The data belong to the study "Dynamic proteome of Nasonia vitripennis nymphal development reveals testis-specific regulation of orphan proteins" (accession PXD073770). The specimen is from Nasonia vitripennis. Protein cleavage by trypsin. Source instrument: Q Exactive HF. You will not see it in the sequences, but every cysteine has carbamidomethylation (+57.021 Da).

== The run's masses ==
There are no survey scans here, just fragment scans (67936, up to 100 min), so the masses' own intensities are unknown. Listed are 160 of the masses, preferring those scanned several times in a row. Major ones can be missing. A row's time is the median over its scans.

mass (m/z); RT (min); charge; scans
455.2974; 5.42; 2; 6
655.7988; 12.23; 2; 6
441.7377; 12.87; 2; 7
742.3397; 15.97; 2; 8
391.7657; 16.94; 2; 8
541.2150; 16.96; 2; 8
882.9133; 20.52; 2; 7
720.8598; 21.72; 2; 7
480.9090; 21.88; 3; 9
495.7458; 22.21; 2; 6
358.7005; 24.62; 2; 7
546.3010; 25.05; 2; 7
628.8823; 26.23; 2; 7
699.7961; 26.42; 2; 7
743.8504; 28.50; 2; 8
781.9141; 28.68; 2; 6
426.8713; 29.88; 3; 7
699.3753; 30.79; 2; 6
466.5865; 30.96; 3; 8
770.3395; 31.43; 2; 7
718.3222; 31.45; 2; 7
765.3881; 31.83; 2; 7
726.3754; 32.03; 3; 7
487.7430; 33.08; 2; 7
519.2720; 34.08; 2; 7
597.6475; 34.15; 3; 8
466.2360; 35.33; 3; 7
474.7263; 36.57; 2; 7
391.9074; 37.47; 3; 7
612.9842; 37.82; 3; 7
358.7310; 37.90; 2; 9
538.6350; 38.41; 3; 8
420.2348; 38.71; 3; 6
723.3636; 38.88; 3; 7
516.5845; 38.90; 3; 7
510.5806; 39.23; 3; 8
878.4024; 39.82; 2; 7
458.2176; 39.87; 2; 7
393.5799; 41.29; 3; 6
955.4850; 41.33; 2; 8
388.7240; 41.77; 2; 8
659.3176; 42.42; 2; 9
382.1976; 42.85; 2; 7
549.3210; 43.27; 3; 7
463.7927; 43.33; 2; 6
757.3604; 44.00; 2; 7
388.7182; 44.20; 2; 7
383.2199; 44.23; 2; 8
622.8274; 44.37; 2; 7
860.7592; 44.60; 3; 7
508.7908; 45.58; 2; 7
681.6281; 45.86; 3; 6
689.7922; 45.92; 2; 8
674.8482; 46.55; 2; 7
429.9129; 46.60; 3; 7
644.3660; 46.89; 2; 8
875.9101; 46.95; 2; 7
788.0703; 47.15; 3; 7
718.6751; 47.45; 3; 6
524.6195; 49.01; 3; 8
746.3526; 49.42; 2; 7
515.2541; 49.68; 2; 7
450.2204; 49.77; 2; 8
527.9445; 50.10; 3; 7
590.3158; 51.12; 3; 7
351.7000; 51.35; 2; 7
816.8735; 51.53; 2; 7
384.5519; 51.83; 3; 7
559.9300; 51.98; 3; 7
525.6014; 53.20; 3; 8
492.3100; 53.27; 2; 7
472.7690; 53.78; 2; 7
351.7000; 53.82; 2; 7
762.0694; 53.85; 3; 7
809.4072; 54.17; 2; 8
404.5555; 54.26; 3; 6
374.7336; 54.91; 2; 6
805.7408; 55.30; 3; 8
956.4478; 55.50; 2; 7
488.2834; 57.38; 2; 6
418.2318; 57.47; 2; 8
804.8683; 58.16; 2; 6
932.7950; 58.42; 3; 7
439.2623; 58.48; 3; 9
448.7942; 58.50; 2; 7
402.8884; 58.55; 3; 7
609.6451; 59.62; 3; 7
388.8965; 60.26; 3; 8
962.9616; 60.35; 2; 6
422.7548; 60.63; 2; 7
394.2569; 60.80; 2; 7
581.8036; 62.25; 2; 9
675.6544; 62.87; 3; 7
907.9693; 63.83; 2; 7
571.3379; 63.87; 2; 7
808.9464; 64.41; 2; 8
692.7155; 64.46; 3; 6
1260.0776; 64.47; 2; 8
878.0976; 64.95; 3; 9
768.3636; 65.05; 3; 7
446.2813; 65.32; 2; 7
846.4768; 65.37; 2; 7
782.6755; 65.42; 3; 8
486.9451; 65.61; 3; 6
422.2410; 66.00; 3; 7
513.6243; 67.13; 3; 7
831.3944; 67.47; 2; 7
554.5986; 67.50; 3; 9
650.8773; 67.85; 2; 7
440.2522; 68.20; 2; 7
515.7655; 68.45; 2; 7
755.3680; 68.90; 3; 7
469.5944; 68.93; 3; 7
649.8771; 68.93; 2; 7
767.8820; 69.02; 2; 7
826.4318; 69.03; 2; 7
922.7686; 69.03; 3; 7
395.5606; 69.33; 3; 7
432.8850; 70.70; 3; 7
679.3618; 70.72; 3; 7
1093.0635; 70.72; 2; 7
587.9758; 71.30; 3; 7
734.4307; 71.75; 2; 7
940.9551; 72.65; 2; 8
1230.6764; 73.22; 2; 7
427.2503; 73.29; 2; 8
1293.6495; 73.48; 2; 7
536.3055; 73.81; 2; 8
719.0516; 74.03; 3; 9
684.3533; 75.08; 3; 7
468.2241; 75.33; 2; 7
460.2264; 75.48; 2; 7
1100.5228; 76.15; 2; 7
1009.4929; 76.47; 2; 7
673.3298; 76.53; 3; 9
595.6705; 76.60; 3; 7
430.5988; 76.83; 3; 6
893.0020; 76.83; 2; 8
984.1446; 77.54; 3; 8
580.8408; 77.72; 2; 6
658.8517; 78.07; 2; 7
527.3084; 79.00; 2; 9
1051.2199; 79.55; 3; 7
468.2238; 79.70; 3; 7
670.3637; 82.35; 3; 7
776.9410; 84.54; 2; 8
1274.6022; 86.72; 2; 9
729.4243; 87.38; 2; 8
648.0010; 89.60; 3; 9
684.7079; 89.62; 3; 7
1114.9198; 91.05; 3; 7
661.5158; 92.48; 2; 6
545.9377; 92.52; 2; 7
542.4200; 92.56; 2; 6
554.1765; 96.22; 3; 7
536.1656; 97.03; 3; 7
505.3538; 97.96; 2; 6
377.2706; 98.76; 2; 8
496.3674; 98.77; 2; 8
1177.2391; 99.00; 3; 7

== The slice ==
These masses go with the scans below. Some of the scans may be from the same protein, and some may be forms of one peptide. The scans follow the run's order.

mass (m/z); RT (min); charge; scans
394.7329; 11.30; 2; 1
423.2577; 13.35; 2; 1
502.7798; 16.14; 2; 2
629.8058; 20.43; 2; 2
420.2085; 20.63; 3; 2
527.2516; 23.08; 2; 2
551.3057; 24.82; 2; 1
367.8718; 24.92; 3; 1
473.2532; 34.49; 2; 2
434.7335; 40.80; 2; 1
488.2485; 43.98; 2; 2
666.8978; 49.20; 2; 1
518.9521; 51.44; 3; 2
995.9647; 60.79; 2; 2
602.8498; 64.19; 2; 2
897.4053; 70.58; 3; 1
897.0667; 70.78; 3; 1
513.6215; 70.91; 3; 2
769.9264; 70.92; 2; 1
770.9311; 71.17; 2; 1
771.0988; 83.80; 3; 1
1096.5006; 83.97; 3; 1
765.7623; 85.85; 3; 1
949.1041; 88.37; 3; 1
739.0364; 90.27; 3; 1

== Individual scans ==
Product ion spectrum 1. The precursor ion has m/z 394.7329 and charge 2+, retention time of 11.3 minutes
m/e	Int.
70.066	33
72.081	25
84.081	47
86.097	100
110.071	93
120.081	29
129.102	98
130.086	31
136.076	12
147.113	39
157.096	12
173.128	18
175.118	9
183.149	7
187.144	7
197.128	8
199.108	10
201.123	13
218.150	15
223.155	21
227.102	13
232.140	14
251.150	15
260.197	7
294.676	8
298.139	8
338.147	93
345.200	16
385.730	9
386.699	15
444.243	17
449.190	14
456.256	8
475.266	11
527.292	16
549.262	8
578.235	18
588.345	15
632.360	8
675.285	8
Candidate sequences: {"VTLKDGR": "high, 90%"}
Matched peaks: 175.118 [y1+]; 232.140 [y2+]; 475.266 [y4+]; 588.345 [y5+]; 294.676 [y5++]; 345.200 [y6++]; 201.123 [b2+]; 173.128 [a2+]; 385.730 [p-H2O++]; 72.081 [imm V]; 84.081 [imm K-NH3]; 86.097 [imm L/I]

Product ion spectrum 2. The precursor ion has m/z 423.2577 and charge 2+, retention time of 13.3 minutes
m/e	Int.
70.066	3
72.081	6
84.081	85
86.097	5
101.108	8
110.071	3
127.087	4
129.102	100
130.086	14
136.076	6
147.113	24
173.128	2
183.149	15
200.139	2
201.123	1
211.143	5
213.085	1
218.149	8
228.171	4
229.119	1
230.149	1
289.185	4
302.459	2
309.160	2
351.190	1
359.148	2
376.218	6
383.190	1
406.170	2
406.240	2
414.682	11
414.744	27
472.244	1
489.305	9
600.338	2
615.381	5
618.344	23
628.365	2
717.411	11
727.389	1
Candidate sequences: {"KVELSAAK": "very high, 99%"}
Matched peaks: 147.113 [y1+]; 218.149 [y2+]; 289.185 [y3+]; 376.218 [y4+]; 489.305 [y5+]; 618.344 [y6+]; 717.411 [y7+]; 228.171 [b2+]; 628.365 [b6+]; 129.102 [y1-H2O+]; 130.086 [y1-NH3+]; 200.139 [y2-H2O+]; 201.123 [y2-NH3+]; 600.338 [y6-H2O+]; 211.143 [b2-NH3+]; 101.108 [a1+]; 414.744 [p-NH3++]; 72.081 [imm V]; 84.081 [imm K-NH3]; 86.097 [imm L/I]

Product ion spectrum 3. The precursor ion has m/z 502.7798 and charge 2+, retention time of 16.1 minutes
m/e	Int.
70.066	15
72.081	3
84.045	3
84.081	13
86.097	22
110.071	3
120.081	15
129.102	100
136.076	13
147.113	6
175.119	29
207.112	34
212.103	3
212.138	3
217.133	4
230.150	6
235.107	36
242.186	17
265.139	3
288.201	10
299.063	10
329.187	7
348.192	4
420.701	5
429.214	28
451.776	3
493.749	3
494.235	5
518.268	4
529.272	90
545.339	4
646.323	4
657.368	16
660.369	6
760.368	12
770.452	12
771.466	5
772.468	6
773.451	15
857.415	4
Candidate sequences: {"AYLKPAADR": "very high, 98%"}
Matched peaks: 175.119 [y1+]; 529.272 [y5+]; 265.139 [y5++]; 657.368 [y6+]; 329.187 [y6++]; 770.452 [y7+]; 235.107 [b2+]; 348.192 [b3+]; 207.112 [a2+]; 242.186 [internal-LK]; 70.066 [imm P]; 84.081 [imm K-NH3]; 86.097 [imm L/I]; 136.076 [imm Y]
Probable second peptide in the scan: FPNQNQTR [z=2] - 518.268 [y4+]; 646.323 [y5+]; 760.368 [y6+]; 857.415 [y7+]

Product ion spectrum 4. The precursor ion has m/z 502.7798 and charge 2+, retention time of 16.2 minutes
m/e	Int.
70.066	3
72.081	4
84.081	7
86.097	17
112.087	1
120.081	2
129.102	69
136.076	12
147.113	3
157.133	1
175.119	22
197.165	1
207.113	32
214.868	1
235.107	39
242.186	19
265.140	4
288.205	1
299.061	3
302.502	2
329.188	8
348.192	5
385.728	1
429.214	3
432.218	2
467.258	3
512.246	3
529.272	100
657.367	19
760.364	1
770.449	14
Same precursor as scan 3 and at about the same time. Shared peaks include scan 3's b2+, b3+, y1+, y5+, y5++, y6+, y6++ and y7+.
Candidate sequences: {"AYLKPAADR": "very high, 99%"}
Matched peaks: 175.119 [y1+]; 432.218 [y4+]; 529.272 [y5+]; 265.140 [y5++]; 657.367 [y6+]; 329.188 [y6++]; 770.449 [y7+]; 385.728 [y7++]; 467.258 [y8++]; 235.107 [b2+]; 348.192 [b3+]; 512.246 [y5-NH3+]; 207.113 [a2+]; 242.186 [internal-LK]; 70.066 [imm P]; 84.081 [imm K-NH3]; 86.097 [imm L/I]; 112.087 [imm R-NH3]; 136.076 [imm Y]

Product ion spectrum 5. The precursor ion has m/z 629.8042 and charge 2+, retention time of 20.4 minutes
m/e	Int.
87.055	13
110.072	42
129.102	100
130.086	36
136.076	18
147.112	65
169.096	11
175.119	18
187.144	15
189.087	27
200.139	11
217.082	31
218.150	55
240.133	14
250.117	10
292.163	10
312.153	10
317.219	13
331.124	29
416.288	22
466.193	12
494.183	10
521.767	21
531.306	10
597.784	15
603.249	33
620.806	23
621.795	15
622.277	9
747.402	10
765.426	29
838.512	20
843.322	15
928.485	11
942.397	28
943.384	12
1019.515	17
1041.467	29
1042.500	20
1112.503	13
Candidate sequences: {"SENYHPDVVAK": "very high, 99%"}
Matched peaks: 147.112 [y1+]; 218.150 [y2+]; 317.219 [y3+]; 416.288 [y4+]; 531.306 [y5+]; 765.426 [y7+]; 928.485 [y8+]; 521.767 [y9++]; 217.082 [b2+]; 331.124 [b3+]; 494.183 [b4+]; 843.322 [b7+]; 942.397 [b8+]; 1041.467 [b9+]; 1112.503 [b10+]; 129.102 [y1-H2O+]; 130.086 [y1-NH3+]; 200.139 [y2-H2O+]; 747.402 [y7-H2O+]; 189.087 [a2+]; 466.193 [a4+]; 620.806 [p-H2O++]; 312.153 [internal-PDV]; 87.055 [imm N]; 110.072 [imm H]; 136.076 [imm Y]

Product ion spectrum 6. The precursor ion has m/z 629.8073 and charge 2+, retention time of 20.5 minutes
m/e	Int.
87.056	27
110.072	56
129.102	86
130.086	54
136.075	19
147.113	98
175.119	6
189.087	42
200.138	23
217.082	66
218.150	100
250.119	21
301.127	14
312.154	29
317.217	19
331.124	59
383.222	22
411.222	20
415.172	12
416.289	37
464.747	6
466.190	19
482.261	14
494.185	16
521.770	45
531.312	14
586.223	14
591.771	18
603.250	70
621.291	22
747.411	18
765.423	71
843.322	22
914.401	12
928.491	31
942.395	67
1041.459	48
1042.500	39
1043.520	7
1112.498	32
The same precursor as scan 5 and at about the same time. Shared peaks include scan 5's y1+, y2+, y3+, y4+, y5+, y7+, y8+ and y9++.
Candidate sequences: {"SENYHPDVVAK": "very high, 98%"}
Matched peaks: 147.113 [y1+]; 218.150 [y2+]; 317.217 [y3+]; 416.289 [y4+]; 531.312 [y5+]; 765.423 [y7+]; 928.491 [y8+]; 464.747 [y8++]; 521.770 [y9++]; 217.082 [b2+]; 331.124 [b3+]; 494.185 [b4+]; 843.322 [b7+]; 942.395 [b8+]; 1041.459 [b9+]; 1112.498 [b10+]; 129.102 [y1-H2O+]; 130.086 [y1-NH3+]; 200.138 [y2-H2O+]; 747.411 [y7-H2O+]; 189.087 [a2+]; 466.190 [a4+]; 914.401 [a8+]; 621.291 [p-NH3++]; 301.127 [internal-YH]; 312.154 [internal-PDV]; 411.222 [internal-PDVV]; 415.172 [internal-NYH]; 482.261 [internal-PDVVA]; 87.056 [imm N]; 110.072 [imm H]; 136.075 [imm Y]

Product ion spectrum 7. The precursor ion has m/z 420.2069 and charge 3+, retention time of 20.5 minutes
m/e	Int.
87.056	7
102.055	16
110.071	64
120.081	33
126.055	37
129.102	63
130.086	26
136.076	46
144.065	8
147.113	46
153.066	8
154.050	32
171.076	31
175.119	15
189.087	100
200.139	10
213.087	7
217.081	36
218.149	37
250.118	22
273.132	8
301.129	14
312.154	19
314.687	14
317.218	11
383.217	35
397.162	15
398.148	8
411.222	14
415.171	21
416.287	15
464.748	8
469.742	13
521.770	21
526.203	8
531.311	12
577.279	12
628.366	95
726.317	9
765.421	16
Same neutral mass as scan 6, at another charge and at about the same time. Recurring here: that scan's y1+, y2+, y3+, y4+, y5+, y7+, y8++ and y9++.
Candidate sequences: {"SENYHPDVVAK": "very high, 99%"}
Matched peaks: 147.113 [y1+]; 218.149 [y2+]; 317.218 [y3+]; 416.287 [y4+]; 531.311 [y5+]; 628.366 [y6+]; 314.687 [y6++]; 765.421 [y7+]; 383.217 [y7++]; 464.748 [y8++]; 521.770 [y9++]; 217.081 [b2+]; 129.102 [y1-H2O+]; 130.086 [y1-NH3+]; 200.139 [y2-H2O+]; 577.279 [y10-H2O++]; 189.087 [a2+]; 213.087 [internal-PD]; 273.132 [internal-YH-CO]; 301.129 [internal-YH]; 312.154 [internal-PDV]; 411.222 [internal-PDVV]; 415.171 [internal-NYH]; 87.056 [imm N]; 102.055 [imm E]; 110.071 [imm H]; 136.076 [imm Y]

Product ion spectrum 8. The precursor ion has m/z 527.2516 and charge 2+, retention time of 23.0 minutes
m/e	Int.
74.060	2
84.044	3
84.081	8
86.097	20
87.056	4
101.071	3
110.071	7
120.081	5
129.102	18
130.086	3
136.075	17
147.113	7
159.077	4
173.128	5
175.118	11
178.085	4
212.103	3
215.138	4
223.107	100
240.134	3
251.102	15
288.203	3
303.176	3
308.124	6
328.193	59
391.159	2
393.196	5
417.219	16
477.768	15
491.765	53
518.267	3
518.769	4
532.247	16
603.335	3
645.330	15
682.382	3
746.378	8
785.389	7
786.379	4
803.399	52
Candidate sequences: {"SYGTLDNGAR": "very high, 99%"}
Matched peaks: 175.118 [y1+]; 303.176 [y3+]; 417.219 [y4+]; 532.247 [y5+]; 645.330 [y6+]; 746.378 [y7+]; 803.399 [y8+]; 251.102 [b2+]; 308.124 [b3+]; 785.389 [y8-H2O+]; 786.379 [y8-NH3+]; 393.196 [y8-H2O++]; 391.159 [b4-H2O+]; 223.107 [a2+]; 159.077 [internal-GT]; 215.138 [internal-TL]; 74.060 [imm T]; 86.097 [imm L/I]; 87.056 [imm N]; 136.075 [imm Y]

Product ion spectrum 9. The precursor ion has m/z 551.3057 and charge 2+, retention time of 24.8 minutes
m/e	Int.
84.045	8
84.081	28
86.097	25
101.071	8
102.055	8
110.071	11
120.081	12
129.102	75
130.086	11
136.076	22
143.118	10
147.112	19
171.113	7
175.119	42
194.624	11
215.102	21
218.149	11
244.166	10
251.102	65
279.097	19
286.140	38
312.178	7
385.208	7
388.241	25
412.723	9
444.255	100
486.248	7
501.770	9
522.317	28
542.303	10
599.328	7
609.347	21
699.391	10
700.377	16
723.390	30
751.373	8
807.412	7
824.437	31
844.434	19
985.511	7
Candidate sequences: {"VDAVTLDGRR": "very high, 99%"}
Matched peaks: 175.119 [y1+]; 388.241 [y3+]; 444.255 [y8++]; 501.770 [y9++]; 215.102 [b2+]; 286.140 [b3+]; 385.208 [b4+]; 599.328 [y5-NH3+]; 699.391 [y6-H2O+]; 700.377 [y6-NH3+]; 985.511 [y9-NH3+]; 542.303 [p-H2O++]; 86.097 [imm L/I]
Probable second peptide in the scan: DYTNSPLHR [z=2] - 279.097 [b2+]; 312.178 [y2+]; 522.317 [y4+]; 609.347 [y5+]; 723.390 [y6+]; 824.437 [y7+]

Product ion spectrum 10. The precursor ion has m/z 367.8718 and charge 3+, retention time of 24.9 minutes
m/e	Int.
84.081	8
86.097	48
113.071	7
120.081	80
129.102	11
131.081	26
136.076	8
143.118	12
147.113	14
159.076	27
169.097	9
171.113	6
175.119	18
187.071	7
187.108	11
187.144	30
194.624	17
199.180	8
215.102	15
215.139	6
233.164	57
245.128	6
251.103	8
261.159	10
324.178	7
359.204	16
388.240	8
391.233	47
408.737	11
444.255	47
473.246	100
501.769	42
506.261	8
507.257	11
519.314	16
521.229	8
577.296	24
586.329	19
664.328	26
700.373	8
Same neutral mass as scan 9, at another charge and at about the same time. The peaks in common include scan 9's b2+, y1+, y3+, y8++ and y9++.
Candidate sequences: {"VDAVTLDGRR": "very high, 99%"}
Matched peaks: 175.119 [y1+]; 388.240 [y3+]; 194.624 [y3++]; 359.204 [y6++]; 408.737 [y7++]; 444.255 [y8++]; 501.769 [y9++]; 215.102 [b2+]; 700.373 [y6-NH3+]; 187.108 [a2+]; 86.097 [imm L/I]
Probable second peptide in the scan: ASADPFK [z=2] - 147.113 [y1+]; 159.076 [b2+]; 391.233 [y3+]; 506.261 [y4+]; 577.296 [y5+]; 664.328 [y6+]

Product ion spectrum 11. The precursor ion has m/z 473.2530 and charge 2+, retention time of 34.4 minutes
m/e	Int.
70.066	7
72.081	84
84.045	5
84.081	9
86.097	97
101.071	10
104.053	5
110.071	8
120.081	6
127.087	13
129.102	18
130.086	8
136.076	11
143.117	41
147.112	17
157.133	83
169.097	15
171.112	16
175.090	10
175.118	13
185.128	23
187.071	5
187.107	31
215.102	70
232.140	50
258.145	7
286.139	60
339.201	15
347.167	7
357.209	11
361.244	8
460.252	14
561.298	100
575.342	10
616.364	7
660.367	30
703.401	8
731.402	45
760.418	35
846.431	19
Relative to scan 10, this peptide measures about 156.10 Da lighter. The peaks in common include that scan's b2+ and y1+. Moved by the same mass: that scan's y3+ to 232.140 (y2+ here).
Candidate sequences: {"VDAVTLDGR": "very high, 99%"}
Matched peaks: 175.118 [y1+]; 232.140 [y2+]; 347.167 [y3+]; 460.252 [y4+]; 561.298 [y5+]; 660.367 [y6+]; 731.402 [y7+]; 846.431 [y8+]; 215.102 [b2+]; 286.139 [b3+]; 187.107 [a2+]; 258.145 [a3+]; 143.117 [internal-AV-CO]; 171.112 [internal-AV]; 187.071 [internal-DA]; 72.081 [imm V]; 86.097 [imm L/I]

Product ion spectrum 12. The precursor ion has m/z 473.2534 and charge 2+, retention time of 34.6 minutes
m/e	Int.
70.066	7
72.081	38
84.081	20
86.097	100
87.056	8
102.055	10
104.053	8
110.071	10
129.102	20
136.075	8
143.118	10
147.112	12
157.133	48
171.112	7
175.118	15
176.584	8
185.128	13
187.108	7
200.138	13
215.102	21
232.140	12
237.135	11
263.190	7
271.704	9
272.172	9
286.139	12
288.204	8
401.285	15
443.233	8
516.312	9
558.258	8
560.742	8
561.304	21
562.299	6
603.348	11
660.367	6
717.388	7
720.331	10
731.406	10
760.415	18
Same precursor as scan 11 and at about the same time. Recurring here: scan 11's b2+, b3+, y1+, y2+, y5+, y6+ and y7+.
Candidate sequences: {"VDAVTLDGR": "very high, 99%"}
Matched peaks: 175.118 [y1+]; 232.140 [y2+]; 561.304 [y5+]; 660.367 [y6+]; 731.406 [y7+]; 215.102 [b2+]; 286.139 [b3+]; 187.108 [a2+]; 143.118 [internal-AV-CO]; 171.112 [internal-AV]; 72.081 [imm V]; 86.097 [imm L/I]
Probable second peptide in the scan: KKLSIENSDLLR [z=3] - 288.204 [y2+]; 401.285 [y3+]; 516.312 [y4+]; 603.348 [y5+]; 717.388 [y6+]

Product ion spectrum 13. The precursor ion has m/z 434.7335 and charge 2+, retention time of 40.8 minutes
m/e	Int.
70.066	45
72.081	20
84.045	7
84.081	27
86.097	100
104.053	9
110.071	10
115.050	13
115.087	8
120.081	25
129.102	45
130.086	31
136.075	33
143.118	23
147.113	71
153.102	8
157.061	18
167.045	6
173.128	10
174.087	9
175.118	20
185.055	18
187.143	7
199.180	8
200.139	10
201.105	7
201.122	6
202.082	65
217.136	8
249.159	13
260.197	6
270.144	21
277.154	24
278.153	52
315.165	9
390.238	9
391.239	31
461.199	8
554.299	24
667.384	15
Candidate sequences: {"SNLYIMK": "very high, 99%"}
Matched peaks: 147.113 [y1+]; 278.153 [y2+]; 391.239 [y3+]; 554.299 [y4+]; 667.384 [y5+]; 202.082 [b2+]; 315.165 [b3+]; 129.102 [y1-H2O+]; 130.086 [y1-NH3+]; 185.055 [b2-NH3+]; 461.199 [b4-NH3+]; 174.087 [a2+]; 249.159 [internal-LY-CO]; 277.154 [internal-LY]; 390.238 [internal-LYI]; 84.081 [imm K-NH3]; 86.097 [imm L/I]; 104.053 [imm M]; 136.075 [imm Y]

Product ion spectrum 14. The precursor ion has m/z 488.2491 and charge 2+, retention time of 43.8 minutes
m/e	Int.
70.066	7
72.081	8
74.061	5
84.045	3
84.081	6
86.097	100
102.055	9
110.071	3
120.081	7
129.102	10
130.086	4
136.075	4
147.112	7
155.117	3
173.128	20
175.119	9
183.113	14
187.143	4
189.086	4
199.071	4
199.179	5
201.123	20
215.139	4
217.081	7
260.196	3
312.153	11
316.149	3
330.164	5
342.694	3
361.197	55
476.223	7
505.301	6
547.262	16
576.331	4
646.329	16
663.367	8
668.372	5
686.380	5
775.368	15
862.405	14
Candidate sequences: {"LSEVADWR": "very high, 99%"}
Matched peaks: 175.119 [y1+]; 361.197 [y2+]; 476.223 [y3+]; 547.262 [y4+]; 646.329 [y5+]; 775.368 [y6+]; 862.405 [y7+]; 201.123 [b2+]; 330.164 [b3+]; 183.113 [b2-H2O+]; 312.153 [b3-H2O+]; 173.128 [a2+]; 189.086 [internal-SE-CO]; 199.071 [internal-SE-H2O]; 217.081 [internal-SE]; 316.149 [internal-SEV]; 72.081 [imm V]; 84.045 [imm E-H2O]; 86.097 [imm L/I]; 102.055 [imm E]

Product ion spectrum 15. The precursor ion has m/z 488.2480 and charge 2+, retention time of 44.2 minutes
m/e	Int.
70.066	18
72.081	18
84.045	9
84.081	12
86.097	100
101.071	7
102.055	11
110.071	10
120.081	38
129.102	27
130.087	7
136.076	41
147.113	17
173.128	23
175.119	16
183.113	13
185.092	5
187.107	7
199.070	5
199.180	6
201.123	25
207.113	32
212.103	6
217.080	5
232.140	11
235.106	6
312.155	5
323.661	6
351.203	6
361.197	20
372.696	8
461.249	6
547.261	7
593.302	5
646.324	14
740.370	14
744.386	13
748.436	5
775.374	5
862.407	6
Same precursor as scan 14 and at about the same time. Recurring here: that scan's b2+, y1+, y2+, y4+, y5+, y6+ and y7+.
Candidate sequences: {"LSEVADWR": "very high, 99%"}
Matched peaks: 175.119 [y1+]; 361.197 [y2+]; 547.261 [y4+]; 646.324 [y5+]; 775.374 [y6+]; 862.407 [y7+]; 201.123 [b2+]; 183.113 [b2-H2O+]; 312.155 [b3-H2O+]; 173.128 [a2+]; 199.070 [internal-SE-H2O]; 217.080 [internal-SE]; 72.081 [imm V]; 84.045 [imm E-H2O]; 86.097 [imm L/I]; 102.055 [imm E]

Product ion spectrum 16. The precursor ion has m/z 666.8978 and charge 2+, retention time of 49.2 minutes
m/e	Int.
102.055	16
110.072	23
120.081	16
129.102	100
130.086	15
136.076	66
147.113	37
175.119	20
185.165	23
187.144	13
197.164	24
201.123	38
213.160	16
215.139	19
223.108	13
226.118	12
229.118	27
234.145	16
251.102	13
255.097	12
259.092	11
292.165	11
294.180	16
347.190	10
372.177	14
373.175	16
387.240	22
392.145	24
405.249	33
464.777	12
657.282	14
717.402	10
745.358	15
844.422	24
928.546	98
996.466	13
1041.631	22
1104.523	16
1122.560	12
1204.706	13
Candidate sequences: {"KYLPQLLAATSK": "high, 90%"}
Matched peaks: 147.113 [y1+]; 234.145 [y2+]; 928.546 [y9+]; 464.777 [y9++]; 1041.631 [y10+]; 292.165 [b2+]; 405.249 [b3+]; 129.102 [y1-H2O+]; 130.086 [y1-NH3+]; 387.240 [b3-H2O+]; 136.076 [imm Y]

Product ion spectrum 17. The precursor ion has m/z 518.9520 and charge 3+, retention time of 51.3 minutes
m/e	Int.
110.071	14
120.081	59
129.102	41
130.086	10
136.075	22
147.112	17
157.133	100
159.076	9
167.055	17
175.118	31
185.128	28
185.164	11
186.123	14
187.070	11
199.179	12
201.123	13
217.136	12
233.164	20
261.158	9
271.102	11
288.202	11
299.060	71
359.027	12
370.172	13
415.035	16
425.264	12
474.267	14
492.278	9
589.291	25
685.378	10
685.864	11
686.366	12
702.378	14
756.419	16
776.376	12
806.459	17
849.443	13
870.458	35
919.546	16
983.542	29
Candidate sequences: {"ALGGSSVINAM[Oxidation]IHIR": "very high, 99%"}
Matched peaks: 175.118 [y1+]; 288.202 [y2+]; 425.264 [y3+]; 756.419 [y6+]; 983.542 [y8+]; 492.278 [y8++]; 685.864 [y13++]; 185.128 [b2+]; 685.378 [b8+]; 870.458 [b10+]; 806.459 [y7-CH4SO+]; 919.546 [y8-CH4SO+]; 157.133 [a2+]; 110.071 [imm H]; 686.366 [y13++ 13C]

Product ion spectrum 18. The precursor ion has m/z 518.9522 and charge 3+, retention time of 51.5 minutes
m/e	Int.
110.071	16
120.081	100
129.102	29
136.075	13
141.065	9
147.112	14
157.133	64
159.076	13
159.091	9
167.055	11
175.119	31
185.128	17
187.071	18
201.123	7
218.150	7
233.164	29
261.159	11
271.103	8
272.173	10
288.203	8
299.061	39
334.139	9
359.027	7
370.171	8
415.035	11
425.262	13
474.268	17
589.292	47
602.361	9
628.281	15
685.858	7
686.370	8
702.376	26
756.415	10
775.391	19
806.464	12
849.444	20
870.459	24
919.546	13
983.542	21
The same precursor as scan 17 and at about the same time. The peaks in common include scan 17's b2+, b10+, y1+, y2+, y3+, y6+, y8+ and y13++.
Candidate sequences: {"ALGGSSVINAM[Oxidation]IHIR": "very high, 99%"}
Matched peaks: 175.119 [y1+]; 288.203 [y2+]; 425.262 [y3+]; 756.415 [y6+]; 983.542 [y8+]; 685.858 [y13++]; 185.128 [b2+]; 870.459 [b10+]; 261.159 [y4-NH3++]; 806.464 [y7-CH4SO+]; 919.546 [y8-CH4SO+]; 157.133 [a2+]; 110.071 [imm H]

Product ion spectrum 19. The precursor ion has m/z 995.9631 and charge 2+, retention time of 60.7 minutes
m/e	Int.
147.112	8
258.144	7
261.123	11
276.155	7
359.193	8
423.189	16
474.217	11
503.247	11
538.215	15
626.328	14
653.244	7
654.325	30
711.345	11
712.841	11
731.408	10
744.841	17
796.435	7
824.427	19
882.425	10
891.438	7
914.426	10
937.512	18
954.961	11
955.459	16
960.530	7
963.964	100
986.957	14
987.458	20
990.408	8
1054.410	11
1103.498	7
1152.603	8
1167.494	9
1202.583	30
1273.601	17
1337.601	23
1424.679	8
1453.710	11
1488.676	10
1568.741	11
Candidate sequences: not identified

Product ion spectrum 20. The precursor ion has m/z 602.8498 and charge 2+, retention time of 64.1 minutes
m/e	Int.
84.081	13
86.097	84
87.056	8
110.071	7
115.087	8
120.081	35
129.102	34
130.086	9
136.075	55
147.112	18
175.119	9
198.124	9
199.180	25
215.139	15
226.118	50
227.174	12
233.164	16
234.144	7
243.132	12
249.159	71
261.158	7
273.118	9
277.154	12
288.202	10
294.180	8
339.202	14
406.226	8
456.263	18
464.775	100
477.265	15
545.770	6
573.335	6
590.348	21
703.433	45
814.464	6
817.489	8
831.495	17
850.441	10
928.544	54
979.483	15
Relative to scan 16, the neutral mass is about 128.10 Da lighter. The peaks in common include scan 16's y1+, y2+, y9+ and y9++. Moved by the same mass: that scan's b3+ to 277.154 (b2+ here).
Candidate sequences: {"YLPQLLAATSK": "very high, 99%"}
Matched peaks: 147.112 [y1+]; 234.144 [y2+]; 406.226 [y4+]; 477.265 [y5+]; 590.348 [y6+]; 703.433 [y7+]; 831.495 [y8+]; 928.544 [y9+]; 464.775 [y9++]; 277.154 [b2+]; 129.102 [y1-H2O+]; 130.086 [y1-NH3+]; 814.464 [y8-NH3+]; 456.263 [y9-NH3++]; 249.159 [a2+]; 198.124 [internal-PQ-CO]; 199.180 [internal-LL-CO]; 226.118 [internal-PQ]; 227.174 [internal-LL]; 339.202 [internal-LPQ]; 84.081 [imm K-NH3]; 86.097 [imm L/I]; 136.075 [imm Y]

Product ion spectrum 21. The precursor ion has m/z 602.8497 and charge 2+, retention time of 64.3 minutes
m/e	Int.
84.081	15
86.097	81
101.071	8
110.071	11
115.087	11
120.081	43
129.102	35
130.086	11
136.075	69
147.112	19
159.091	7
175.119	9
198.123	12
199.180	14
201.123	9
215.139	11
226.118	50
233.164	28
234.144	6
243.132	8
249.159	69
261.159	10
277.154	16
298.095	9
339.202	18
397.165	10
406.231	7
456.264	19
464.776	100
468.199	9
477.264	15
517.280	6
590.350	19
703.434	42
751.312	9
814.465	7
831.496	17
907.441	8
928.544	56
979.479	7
Same precursor as scan 20 and at about the same time. Recurring here: scan 20's y2+, y4+, y5+, y6+, y7+, y8+, y9+ and y9++.
Candidate sequences: {"YLPQLLAATSK": "very high, 99%"}
Matched peaks: 147.112 [y1+]; 234.144 [y2+]; 406.231 [y4+]; 477.264 [y5+]; 590.350 [y6+]; 703.434 [y7+]; 831.496 [y8+]; 928.544 [y9+]; 464.776 [y9++]; 277.154 [b2+]; 129.102 [y1-H2O+]; 130.086 [y1-NH3+]; 814.465 [y8-NH3+]; 456.264 [y9-NH3++]; 249.159 [a2+]; 198.123 [internal-PQ-CO]; 226.118 [internal-PQ]; 339.202 [internal-LPQ]; 84.081 [imm K-NH3]; 86.097 [imm L/I]; 101.071 [imm Q]; 136.075 [imm Y]

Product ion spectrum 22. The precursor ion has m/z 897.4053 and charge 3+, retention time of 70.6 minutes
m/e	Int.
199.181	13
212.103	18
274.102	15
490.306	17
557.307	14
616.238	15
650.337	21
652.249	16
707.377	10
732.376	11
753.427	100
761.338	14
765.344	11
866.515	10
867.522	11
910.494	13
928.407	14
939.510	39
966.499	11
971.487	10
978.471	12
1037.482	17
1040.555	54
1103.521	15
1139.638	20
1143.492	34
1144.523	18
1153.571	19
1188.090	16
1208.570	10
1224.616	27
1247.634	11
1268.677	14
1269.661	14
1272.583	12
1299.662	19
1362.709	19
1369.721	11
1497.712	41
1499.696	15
Candidate sequences: {"TGDPNMGDDGSSWTEVTWPVHTATK via the M+1 peak": "high, 90%"}
Matched peaks: 557.307 [y5+]; 753.427 [y7+]; 939.510 [y8+]; 1040.555 [y9+]; 1139.638 [y10+]; 1268.677 [y11+]; 1369.721 [y12+]; 1037.482 [y19++]; 1208.570 [y22++]; 274.102 [b3+]; 616.238 [b6+]

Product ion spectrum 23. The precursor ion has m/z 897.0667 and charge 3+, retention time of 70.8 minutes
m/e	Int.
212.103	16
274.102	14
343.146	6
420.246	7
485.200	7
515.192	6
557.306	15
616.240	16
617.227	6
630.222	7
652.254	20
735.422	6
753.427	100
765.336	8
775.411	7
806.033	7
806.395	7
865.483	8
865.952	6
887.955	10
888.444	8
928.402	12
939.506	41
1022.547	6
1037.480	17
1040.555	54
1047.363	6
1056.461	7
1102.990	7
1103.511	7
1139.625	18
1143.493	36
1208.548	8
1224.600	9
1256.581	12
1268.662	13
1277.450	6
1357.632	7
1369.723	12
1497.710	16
Candidate sequences: {"TGDPNMGDDGSSWTEVTWPVHTATK": "very high, 99%"}
Matched peaks: 420.246 [y4+]; 557.306 [y5+]; 753.427 [y7+]; 939.506 [y8+]; 1040.555 [y9+]; 1139.625 [y10+]; 1268.662 [y11+]; 1369.723 [y12+]; 1037.480 [y19++]; 1102.990 [y20++]; 1208.548 [y22++]; 806.033 [y22+++]; 274.102 [b3+]; 485.200 [b5+]; 616.240 [b6+]; 1047.363 [b11+]; 735.422 [y7-H2O+]; 1022.547 [y9-H2O+]; 212.103 [internal-PN]; 343.146 [internal-PNM]; 515.192 [internal-PNMGD]; 630.222 [internal-PNMGDD]

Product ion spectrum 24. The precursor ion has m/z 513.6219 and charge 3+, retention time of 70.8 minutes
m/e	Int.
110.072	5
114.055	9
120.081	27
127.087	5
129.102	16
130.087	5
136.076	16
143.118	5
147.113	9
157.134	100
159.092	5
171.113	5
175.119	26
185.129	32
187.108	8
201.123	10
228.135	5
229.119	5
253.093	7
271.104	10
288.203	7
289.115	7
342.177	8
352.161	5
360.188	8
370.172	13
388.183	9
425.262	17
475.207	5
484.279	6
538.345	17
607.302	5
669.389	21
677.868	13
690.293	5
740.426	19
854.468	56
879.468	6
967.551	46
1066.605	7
Relative to scan 17, the neutral mass is about 15.99 Da lighter. The peaks in common include that scan's b2+, y1+, y2+ and y3+. Shifted by that mass, divided by the ion's charge: scan 17's y6+ to 740.426, y8+ to 967.551, y8++ to 484.279, y13++ to 677.868.
Candidate sequences: {"ALGGSSVINAMIHIR": "very high, 99%"}
Matched peaks: 175.119 [y1+]; 288.203 [y2+]; 425.262 [y3+]; 538.345 [y4+]; 669.389 [y5+]; 740.426 [y6+]; 854.468 [y7+]; 967.551 [y8+]; 484.279 [y8++]; 677.868 [y13++]; 185.129 [b2+]; 157.134 [a2+]; 143.118 [internal-LG-CO]; 171.113 [internal-LG]; 187.108 [internal-SV]; 228.135 [internal-IN]; 289.115 [internal-GGSS]; 110.072 [imm H]

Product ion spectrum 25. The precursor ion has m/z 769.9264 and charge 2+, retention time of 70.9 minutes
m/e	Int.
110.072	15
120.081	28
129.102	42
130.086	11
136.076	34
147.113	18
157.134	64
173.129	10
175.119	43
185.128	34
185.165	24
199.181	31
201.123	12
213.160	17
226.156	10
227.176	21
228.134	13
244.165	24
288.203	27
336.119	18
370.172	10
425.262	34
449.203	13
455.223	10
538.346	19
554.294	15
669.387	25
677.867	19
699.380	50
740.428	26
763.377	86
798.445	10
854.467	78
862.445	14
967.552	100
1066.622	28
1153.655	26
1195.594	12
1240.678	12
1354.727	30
The same neutral mass as scan 24, at another charge and at about the same time. Shared peaks include that scan's y2+, y3+, y4+, y5+, y6+, y7+, y8+ and y13++.
Candidate sequences: {"ALGGSSVINAMIHIR": "very high, 99%"}
Matched peaks: 175.119 [y1+]; 288.203 [y2+]; 425.262 [y3+]; 538.346 [y4+]; 669.387 [y5+]; 740.428 [y6+]; 854.467 [y7+]; 967.552 [y8+]; 1066.622 [y9+]; 1153.655 [y10+]; 1240.678 [y11+]; 1354.727 [y13+]; 677.867 [y13++]; 185.128 [b2+]; 455.223 [b6-H2O+]; 554.294 [b7-H2O+]; 157.134 [a2+]; 185.165 [internal-VI-CO]; 213.160 [internal-VI]; 228.134 [internal-IN]; 110.072 [imm H]

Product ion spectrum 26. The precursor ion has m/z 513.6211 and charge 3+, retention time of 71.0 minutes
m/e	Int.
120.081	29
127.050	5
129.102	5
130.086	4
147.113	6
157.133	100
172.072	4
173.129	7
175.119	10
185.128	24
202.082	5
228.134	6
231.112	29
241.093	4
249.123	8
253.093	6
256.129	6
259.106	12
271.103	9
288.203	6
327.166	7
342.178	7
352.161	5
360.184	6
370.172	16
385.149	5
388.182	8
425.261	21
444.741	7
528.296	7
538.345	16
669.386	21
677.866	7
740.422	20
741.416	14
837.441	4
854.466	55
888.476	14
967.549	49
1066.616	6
The same precursor as scan 24 and at about the same time. Shared peaks include that scan's y2+, y3+, y4+, y5+, y6+, y7+, y8+ and y13++.
Candidate sequences: {"ALGGSSVINAMIHIR": "very high, 99%"}
Matched peaks: 175.119 [y1+]; 288.203 [y2+]; 425.261 [y3+]; 538.345 [y4+]; 669.386 [y5+]; 740.422 [y6+]; 854.466 [y7+]; 967.549 [y8+]; 1066.616 [y9+]; 677.866 [y13++]; 185.128 [b2+]; 837.441 [y7-NH3+]; 157.133 [a2+]; 202.082 [internal-GGS]; 228.134 [internal-IN]

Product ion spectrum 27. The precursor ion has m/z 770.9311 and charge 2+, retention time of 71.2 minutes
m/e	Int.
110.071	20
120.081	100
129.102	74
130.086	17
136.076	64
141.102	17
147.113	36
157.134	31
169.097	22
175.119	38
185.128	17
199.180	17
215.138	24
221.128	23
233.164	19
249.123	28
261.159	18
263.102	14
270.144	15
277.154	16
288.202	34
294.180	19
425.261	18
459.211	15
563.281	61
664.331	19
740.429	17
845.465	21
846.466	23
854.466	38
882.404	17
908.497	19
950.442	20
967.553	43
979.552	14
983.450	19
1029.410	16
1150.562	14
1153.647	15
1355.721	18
Candidate sequences: {"ALGGSSVINAMIHIR via the M+2 peak": "very high, 99%"}
Matched peaks: 175.119 [y1+]; 288.202 [y2+]; 425.261 [y3+]; 740.429 [y6+]; 854.466 [y7+]; 967.553 [y8+]; 1153.647 [y10+]; 185.128 [b2+]; 157.134 [a2+]; 110.071 [imm H]

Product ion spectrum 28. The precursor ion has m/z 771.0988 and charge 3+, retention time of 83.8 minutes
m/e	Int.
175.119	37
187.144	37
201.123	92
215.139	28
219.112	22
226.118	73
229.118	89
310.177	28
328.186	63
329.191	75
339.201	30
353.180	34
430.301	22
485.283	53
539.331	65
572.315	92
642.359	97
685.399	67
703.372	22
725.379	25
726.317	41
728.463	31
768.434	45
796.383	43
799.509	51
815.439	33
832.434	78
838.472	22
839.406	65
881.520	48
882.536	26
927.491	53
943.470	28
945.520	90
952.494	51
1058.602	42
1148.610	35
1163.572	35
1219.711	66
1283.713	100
Candidate sequences: {"EVVLSAGSIATPQILM[Oxidation]LSGVGPR": "high, 90%"}
Matched peaks: 175.119 [y1+]; 329.191 [y3+]; 485.283 [y5+]; 572.315 [y6+]; 685.399 [y7+]; 832.434 [y8+]; 945.520 [y9+]; 1058.602 [y10+]; 1283.713 [y12+]; 642.359 [y12++]; 229.118 [b2+]; 328.186 [b3+]; 768.434 [y8-CH4SO+]; 881.520 [y9-CH4SO+]; 1219.711 [y12-CH4SO+]; 310.177 [b3-H2O+]; 725.379 [b8-H2O+]; 838.472 [b9-H2O+]; 201.123 [a2+]; 226.118 [internal-PQ]; 339.201 [internal-PQI]

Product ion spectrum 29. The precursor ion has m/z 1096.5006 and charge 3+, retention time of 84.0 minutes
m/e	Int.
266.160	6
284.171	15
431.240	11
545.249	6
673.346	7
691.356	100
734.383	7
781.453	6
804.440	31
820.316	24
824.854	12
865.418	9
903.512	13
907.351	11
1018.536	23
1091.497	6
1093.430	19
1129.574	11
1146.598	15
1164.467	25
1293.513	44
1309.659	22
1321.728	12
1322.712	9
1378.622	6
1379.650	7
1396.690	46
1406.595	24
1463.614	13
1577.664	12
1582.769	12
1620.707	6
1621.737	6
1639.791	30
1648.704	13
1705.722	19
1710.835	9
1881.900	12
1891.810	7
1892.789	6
Candidate sequences: {"GNDRDFDSWAELGNAGWSYQDVLPYFHK": "very high, 99%"}
Matched peaks: 284.171 [y2+]; 431.240 [y3+]; 691.356 [y5+]; 804.440 [y6+]; 903.512 [y7+]; 1018.536 [y8+]; 1146.598 [y9+]; 1309.659 [y10+]; 1396.690 [y11+]; 1582.769 [y12+]; 1639.791 [y13+]; 1710.835 [y14+]; 1881.900 [y16+]; 820.316 [b7+]; 907.351 [b8+]; 1093.430 [b9+]; 1164.467 [b10+]; 1293.513 [b11+]; 1406.595 [b12+]; 1463.614 [b13+]; 1577.664 [b14+]; 1648.704 [b15+]; 824.854 [b15++]; 1705.722 [b16+]; 1891.810 [b17+]; 266.160 [y2-H2O+]; 1129.574 [y9-NH3+]; 1379.650 [y11-NH3+]; 1620.707 [a15+]; 545.249 [internal-PYFH]

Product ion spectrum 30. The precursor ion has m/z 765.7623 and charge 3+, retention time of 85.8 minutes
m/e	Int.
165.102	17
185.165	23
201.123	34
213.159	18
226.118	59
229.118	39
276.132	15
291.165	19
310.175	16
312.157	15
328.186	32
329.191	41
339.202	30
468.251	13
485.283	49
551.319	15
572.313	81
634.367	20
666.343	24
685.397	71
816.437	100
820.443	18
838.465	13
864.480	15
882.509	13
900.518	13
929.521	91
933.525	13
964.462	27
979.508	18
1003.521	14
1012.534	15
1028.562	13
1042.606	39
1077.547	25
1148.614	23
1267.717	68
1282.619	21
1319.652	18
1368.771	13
Relative to scan 28, the neutral mass is about 16.01 Da lighter. Shared peaks include that scan's b2+, b3+, y3+, y5+, y6+ and y7+. Moved by the same mass, divided by the ion's charge: that scan's y8+ to 816.437, y9+ to 929.521, y10+ to 1042.606, y12+ to 1267.717, y12++ to 634.367.
Candidate sequences: {"EVVLSAGSIATPQILMLSGVGPR": "very high, 99%"}
Matched peaks: 329.191 [y3+]; 165.102 [y3++]; 485.283 [y5+]; 572.313 [y6+]; 685.397 [y7+]; 816.437 [y8+]; 929.521 [y9+]; 1042.606 [y10+]; 1267.717 [y12+]; 634.367 [y12++]; 1368.771 [y13+]; 229.118 [b2+]; 328.186 [b3+]; 1028.562 [b11+]; 468.251 [y5-NH3+]; 310.175 [b3-H2O+]; 838.465 [b9-H2O+]; 201.123 [a2+]; 185.165 [internal-VL-CO]; 213.159 [internal-VL]; 226.118 [internal-PQ]; 339.202 [internal-PQI]
Probable second peptide in the scan: VKPDVIFTISDTDVVDFISGK [z=3] - 291.165 [y3+]; 551.319 [y5+]; 666.343 [y6+]; 864.480 [y8+]; 900.518 [b8+]; 979.508 [y9+]; 1282.619 [y12+]

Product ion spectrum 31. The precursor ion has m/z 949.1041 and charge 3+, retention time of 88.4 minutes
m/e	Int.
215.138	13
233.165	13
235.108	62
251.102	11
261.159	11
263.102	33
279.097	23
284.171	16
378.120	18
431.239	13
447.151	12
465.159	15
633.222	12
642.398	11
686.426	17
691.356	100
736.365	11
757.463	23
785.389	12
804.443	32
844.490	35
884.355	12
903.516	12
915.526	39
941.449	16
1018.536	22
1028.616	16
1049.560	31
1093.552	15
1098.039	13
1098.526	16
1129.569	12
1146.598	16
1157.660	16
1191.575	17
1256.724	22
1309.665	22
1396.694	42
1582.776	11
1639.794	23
Compared with scan 29, the neutral mass is about 442.19 Da lighter. Recurring here: scan 29's y6+, y7+, y8+, y9+, y10+, y11+, y12+ and y13+. Moved by the same mass: scan 29's b8+ to 465.159 (b4+ here).
Candidate sequences: {"DFDSWAELGNAGWSYQDVLPYFHK": "very high, 99%"}
Matched peaks: 284.171 [y2+]; 431.239 [y3+]; 691.356 [y5+]; 804.443 [y6+]; 903.516 [y7+]; 1018.536 [y8+]; 1146.598 [y9+]; 1309.665 [y10+]; 1396.694 [y11+]; 1582.776 [y12+]; 1639.794 [y13+]; 941.449 [y16++]; 1098.039 [y19++]; 263.102 [b2+]; 465.159 [b4+]; 1129.569 [y9-NH3+]; 447.151 [b4-H2O+]; 633.222 [b5-H2O+]; 235.108 [a2+]; 251.102 [internal-SY]

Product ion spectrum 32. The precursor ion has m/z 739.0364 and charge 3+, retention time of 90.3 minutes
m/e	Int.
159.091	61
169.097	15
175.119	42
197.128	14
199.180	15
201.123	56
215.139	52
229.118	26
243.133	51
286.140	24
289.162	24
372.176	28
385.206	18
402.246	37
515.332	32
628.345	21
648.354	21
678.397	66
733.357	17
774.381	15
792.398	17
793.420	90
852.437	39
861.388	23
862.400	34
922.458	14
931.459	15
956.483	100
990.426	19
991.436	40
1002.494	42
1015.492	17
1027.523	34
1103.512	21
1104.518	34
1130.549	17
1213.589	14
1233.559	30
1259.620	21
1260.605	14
Candidate sequences: {"APPLTFM[Oxidation]LDWAYDYLLNR": "very high, 99%"}
Matched peaks: 175.119 [y1+]; 289.162 [y2+]; 402.246 [y3+]; 515.332 [y4+]; 678.397 [y5+]; 793.420 [y6+]; 956.483 [y7+]; 1027.523 [y8+]; 1213.589 [y9+]; 169.097 [b2+]; 774.381 [b7+]; 1002.494 [b9+]; 1259.620 [b11+]; 1015.492 [y16-NH3++]; 733.357 [p-NH3+++]; 197.128 [internal-LT-H2O]; 201.123 [internal-LD-CO]; 215.139 [internal-LT]; 229.118 [internal-LD]; 159.091 [imm W]

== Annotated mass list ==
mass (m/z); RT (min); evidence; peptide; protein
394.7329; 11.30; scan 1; VTLKDGR; Glucose-methanol-choline oxidoreductase N-terminal domain-containing protein (A0A7M7IUA2)
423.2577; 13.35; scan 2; KVELSAAK; Glucose-methanol-choline oxidoreductase N-terminal domain-containing protein (A0A7M7IUA2)
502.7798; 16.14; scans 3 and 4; AYLKPAADR; Glucose-methanol-choline oxidoreductase N-terminal domain-containing protein (A0A7M7IUA2)
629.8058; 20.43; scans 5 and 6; SENYHPDVVAK; Glucose-methanol-choline oxidoreductase N-terminal domain-containing protein (A0A7M7IUA2)
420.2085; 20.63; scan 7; SENYHPDVVAK; Glucose-methanol-choline oxidoreductase N-terminal domain-containing protein (A0A7M7IUA2)
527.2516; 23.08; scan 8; SYGTLDNGAR; Glucose-methanol-choline oxidoreductase N-terminal domain-containing protein (A0A7M7IUA2)
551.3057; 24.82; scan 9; VDAVTLDGRR; Glucose-methanol-choline oxidoreductase N-terminal domain-containing protein (A0A7M7IUA2)
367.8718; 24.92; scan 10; VDAVTLDGRR; Glucose-methanol-choline oxidoreductase N-terminal domain-containing protein (A0A7M7IUA2)
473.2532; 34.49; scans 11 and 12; VDAVTLDGR; Glucose-methanol-choline oxidoreductase N-terminal domain-containing protein (A0A7M7IUA2)
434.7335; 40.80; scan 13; SNLYIMK; Glucose-methanol-choline oxidoreductase N-terminal domain-containing protein (A0A7M7IUA2)
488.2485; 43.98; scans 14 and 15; LSEVADWR; Glucose-methanol-choline oxidoreductase N-terminal domain-containing protein (A0A7M7IUA2)
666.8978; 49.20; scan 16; KYLPQLLAATSK; Acetylcholinesterase (A0A7M7LV41)
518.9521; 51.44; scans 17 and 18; ALGGSSVINAM[Oxidation]IHIR; Glucose-methanol-choline oxidoreductase N-terminal domain-containing protein (A0A7M7IUA2)
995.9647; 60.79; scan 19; unlabelled; -
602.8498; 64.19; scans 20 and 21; YLPQLLAATSK; Acetylcholinesterase (A0A7M7LV41)
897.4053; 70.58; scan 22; TGDPNMGDDGSSWTEVTWPVHTATK via the M+1 peak; Acetylcholinesterase (A0A7M7LV41)
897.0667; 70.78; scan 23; TGDPNMGDDGSSWTEVTWPVHTATK; Acetylcholinesterase (A0A7M7LV41)
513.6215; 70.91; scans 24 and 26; ALGGSSVINAMIHIR; Glucose-methanol-choline oxidoreductase N-terminal domain-containing protein (A0A7M7IUA2)
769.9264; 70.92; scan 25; ALGGSSVINAMIHIR; Glucose-methanol-choline oxidoreductase N-terminal domain-containing protein (A0A7M7IUA2)
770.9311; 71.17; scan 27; ALGGSSVINAMIHIR via the M+2 peak; Glucose-methanol-choline oxidoreductase N-terminal domain-containing protein (A0A7M7IUA2)
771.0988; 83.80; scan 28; EVVLSAGSIATPQILM[Oxidation]LSGVGPR; Glucose-methanol-choline oxidoreductase N-terminal domain-containing protein (A0A7M7IUA2)
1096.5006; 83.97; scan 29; GNDRDFDSWAELGNAGWSYQDVLPYFHK; Glucose-methanol-choline oxidoreductase N-terminal domain-containing protein (A0A7M7IUA2)
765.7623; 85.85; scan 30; EVVLSAGSIATPQILMLSGVGPR; Glucose-methanol-choline oxidoreductase N-terminal domain-containing protein (A0A7M7IUA2)
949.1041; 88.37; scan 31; DFDSWAELGNAGWSYQDVLPYFHK; Glucose-methanol-choline oxidoreductase N-terminal domain-containing protein (A0A7M7IUA2)
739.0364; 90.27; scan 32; APPLTFM[Oxidation]LDWAYDYLLNR; Glucose-methanol-choline oxidoreductase N-terminal domain-containing protein (A0A7M7IUA2)

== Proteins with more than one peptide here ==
- Scans 1, 2, 3, 4, 5, 6, 7, 8, 9, 10, 11, 12, 13, 14, 15, 17, 18, 24, 25, 26, 27, 28, 29, 30, 31 and 32: 14 peptides of Glucose-methanol-choline oxidoreductase N-terminal domain-containing protein (A0A7M7IUA2). These scans cover residues 151-158, 214-267, 321-330, 336-351, 355-364, 370-407 and 447-464 of its 701 residues.
- Scans 16, 20, 21, 22 and 23: 3 peptides of Acetylcholinesterase (A0A7M7LV41). These scans cover residues 609-633 and 660-671 of its 721 residues.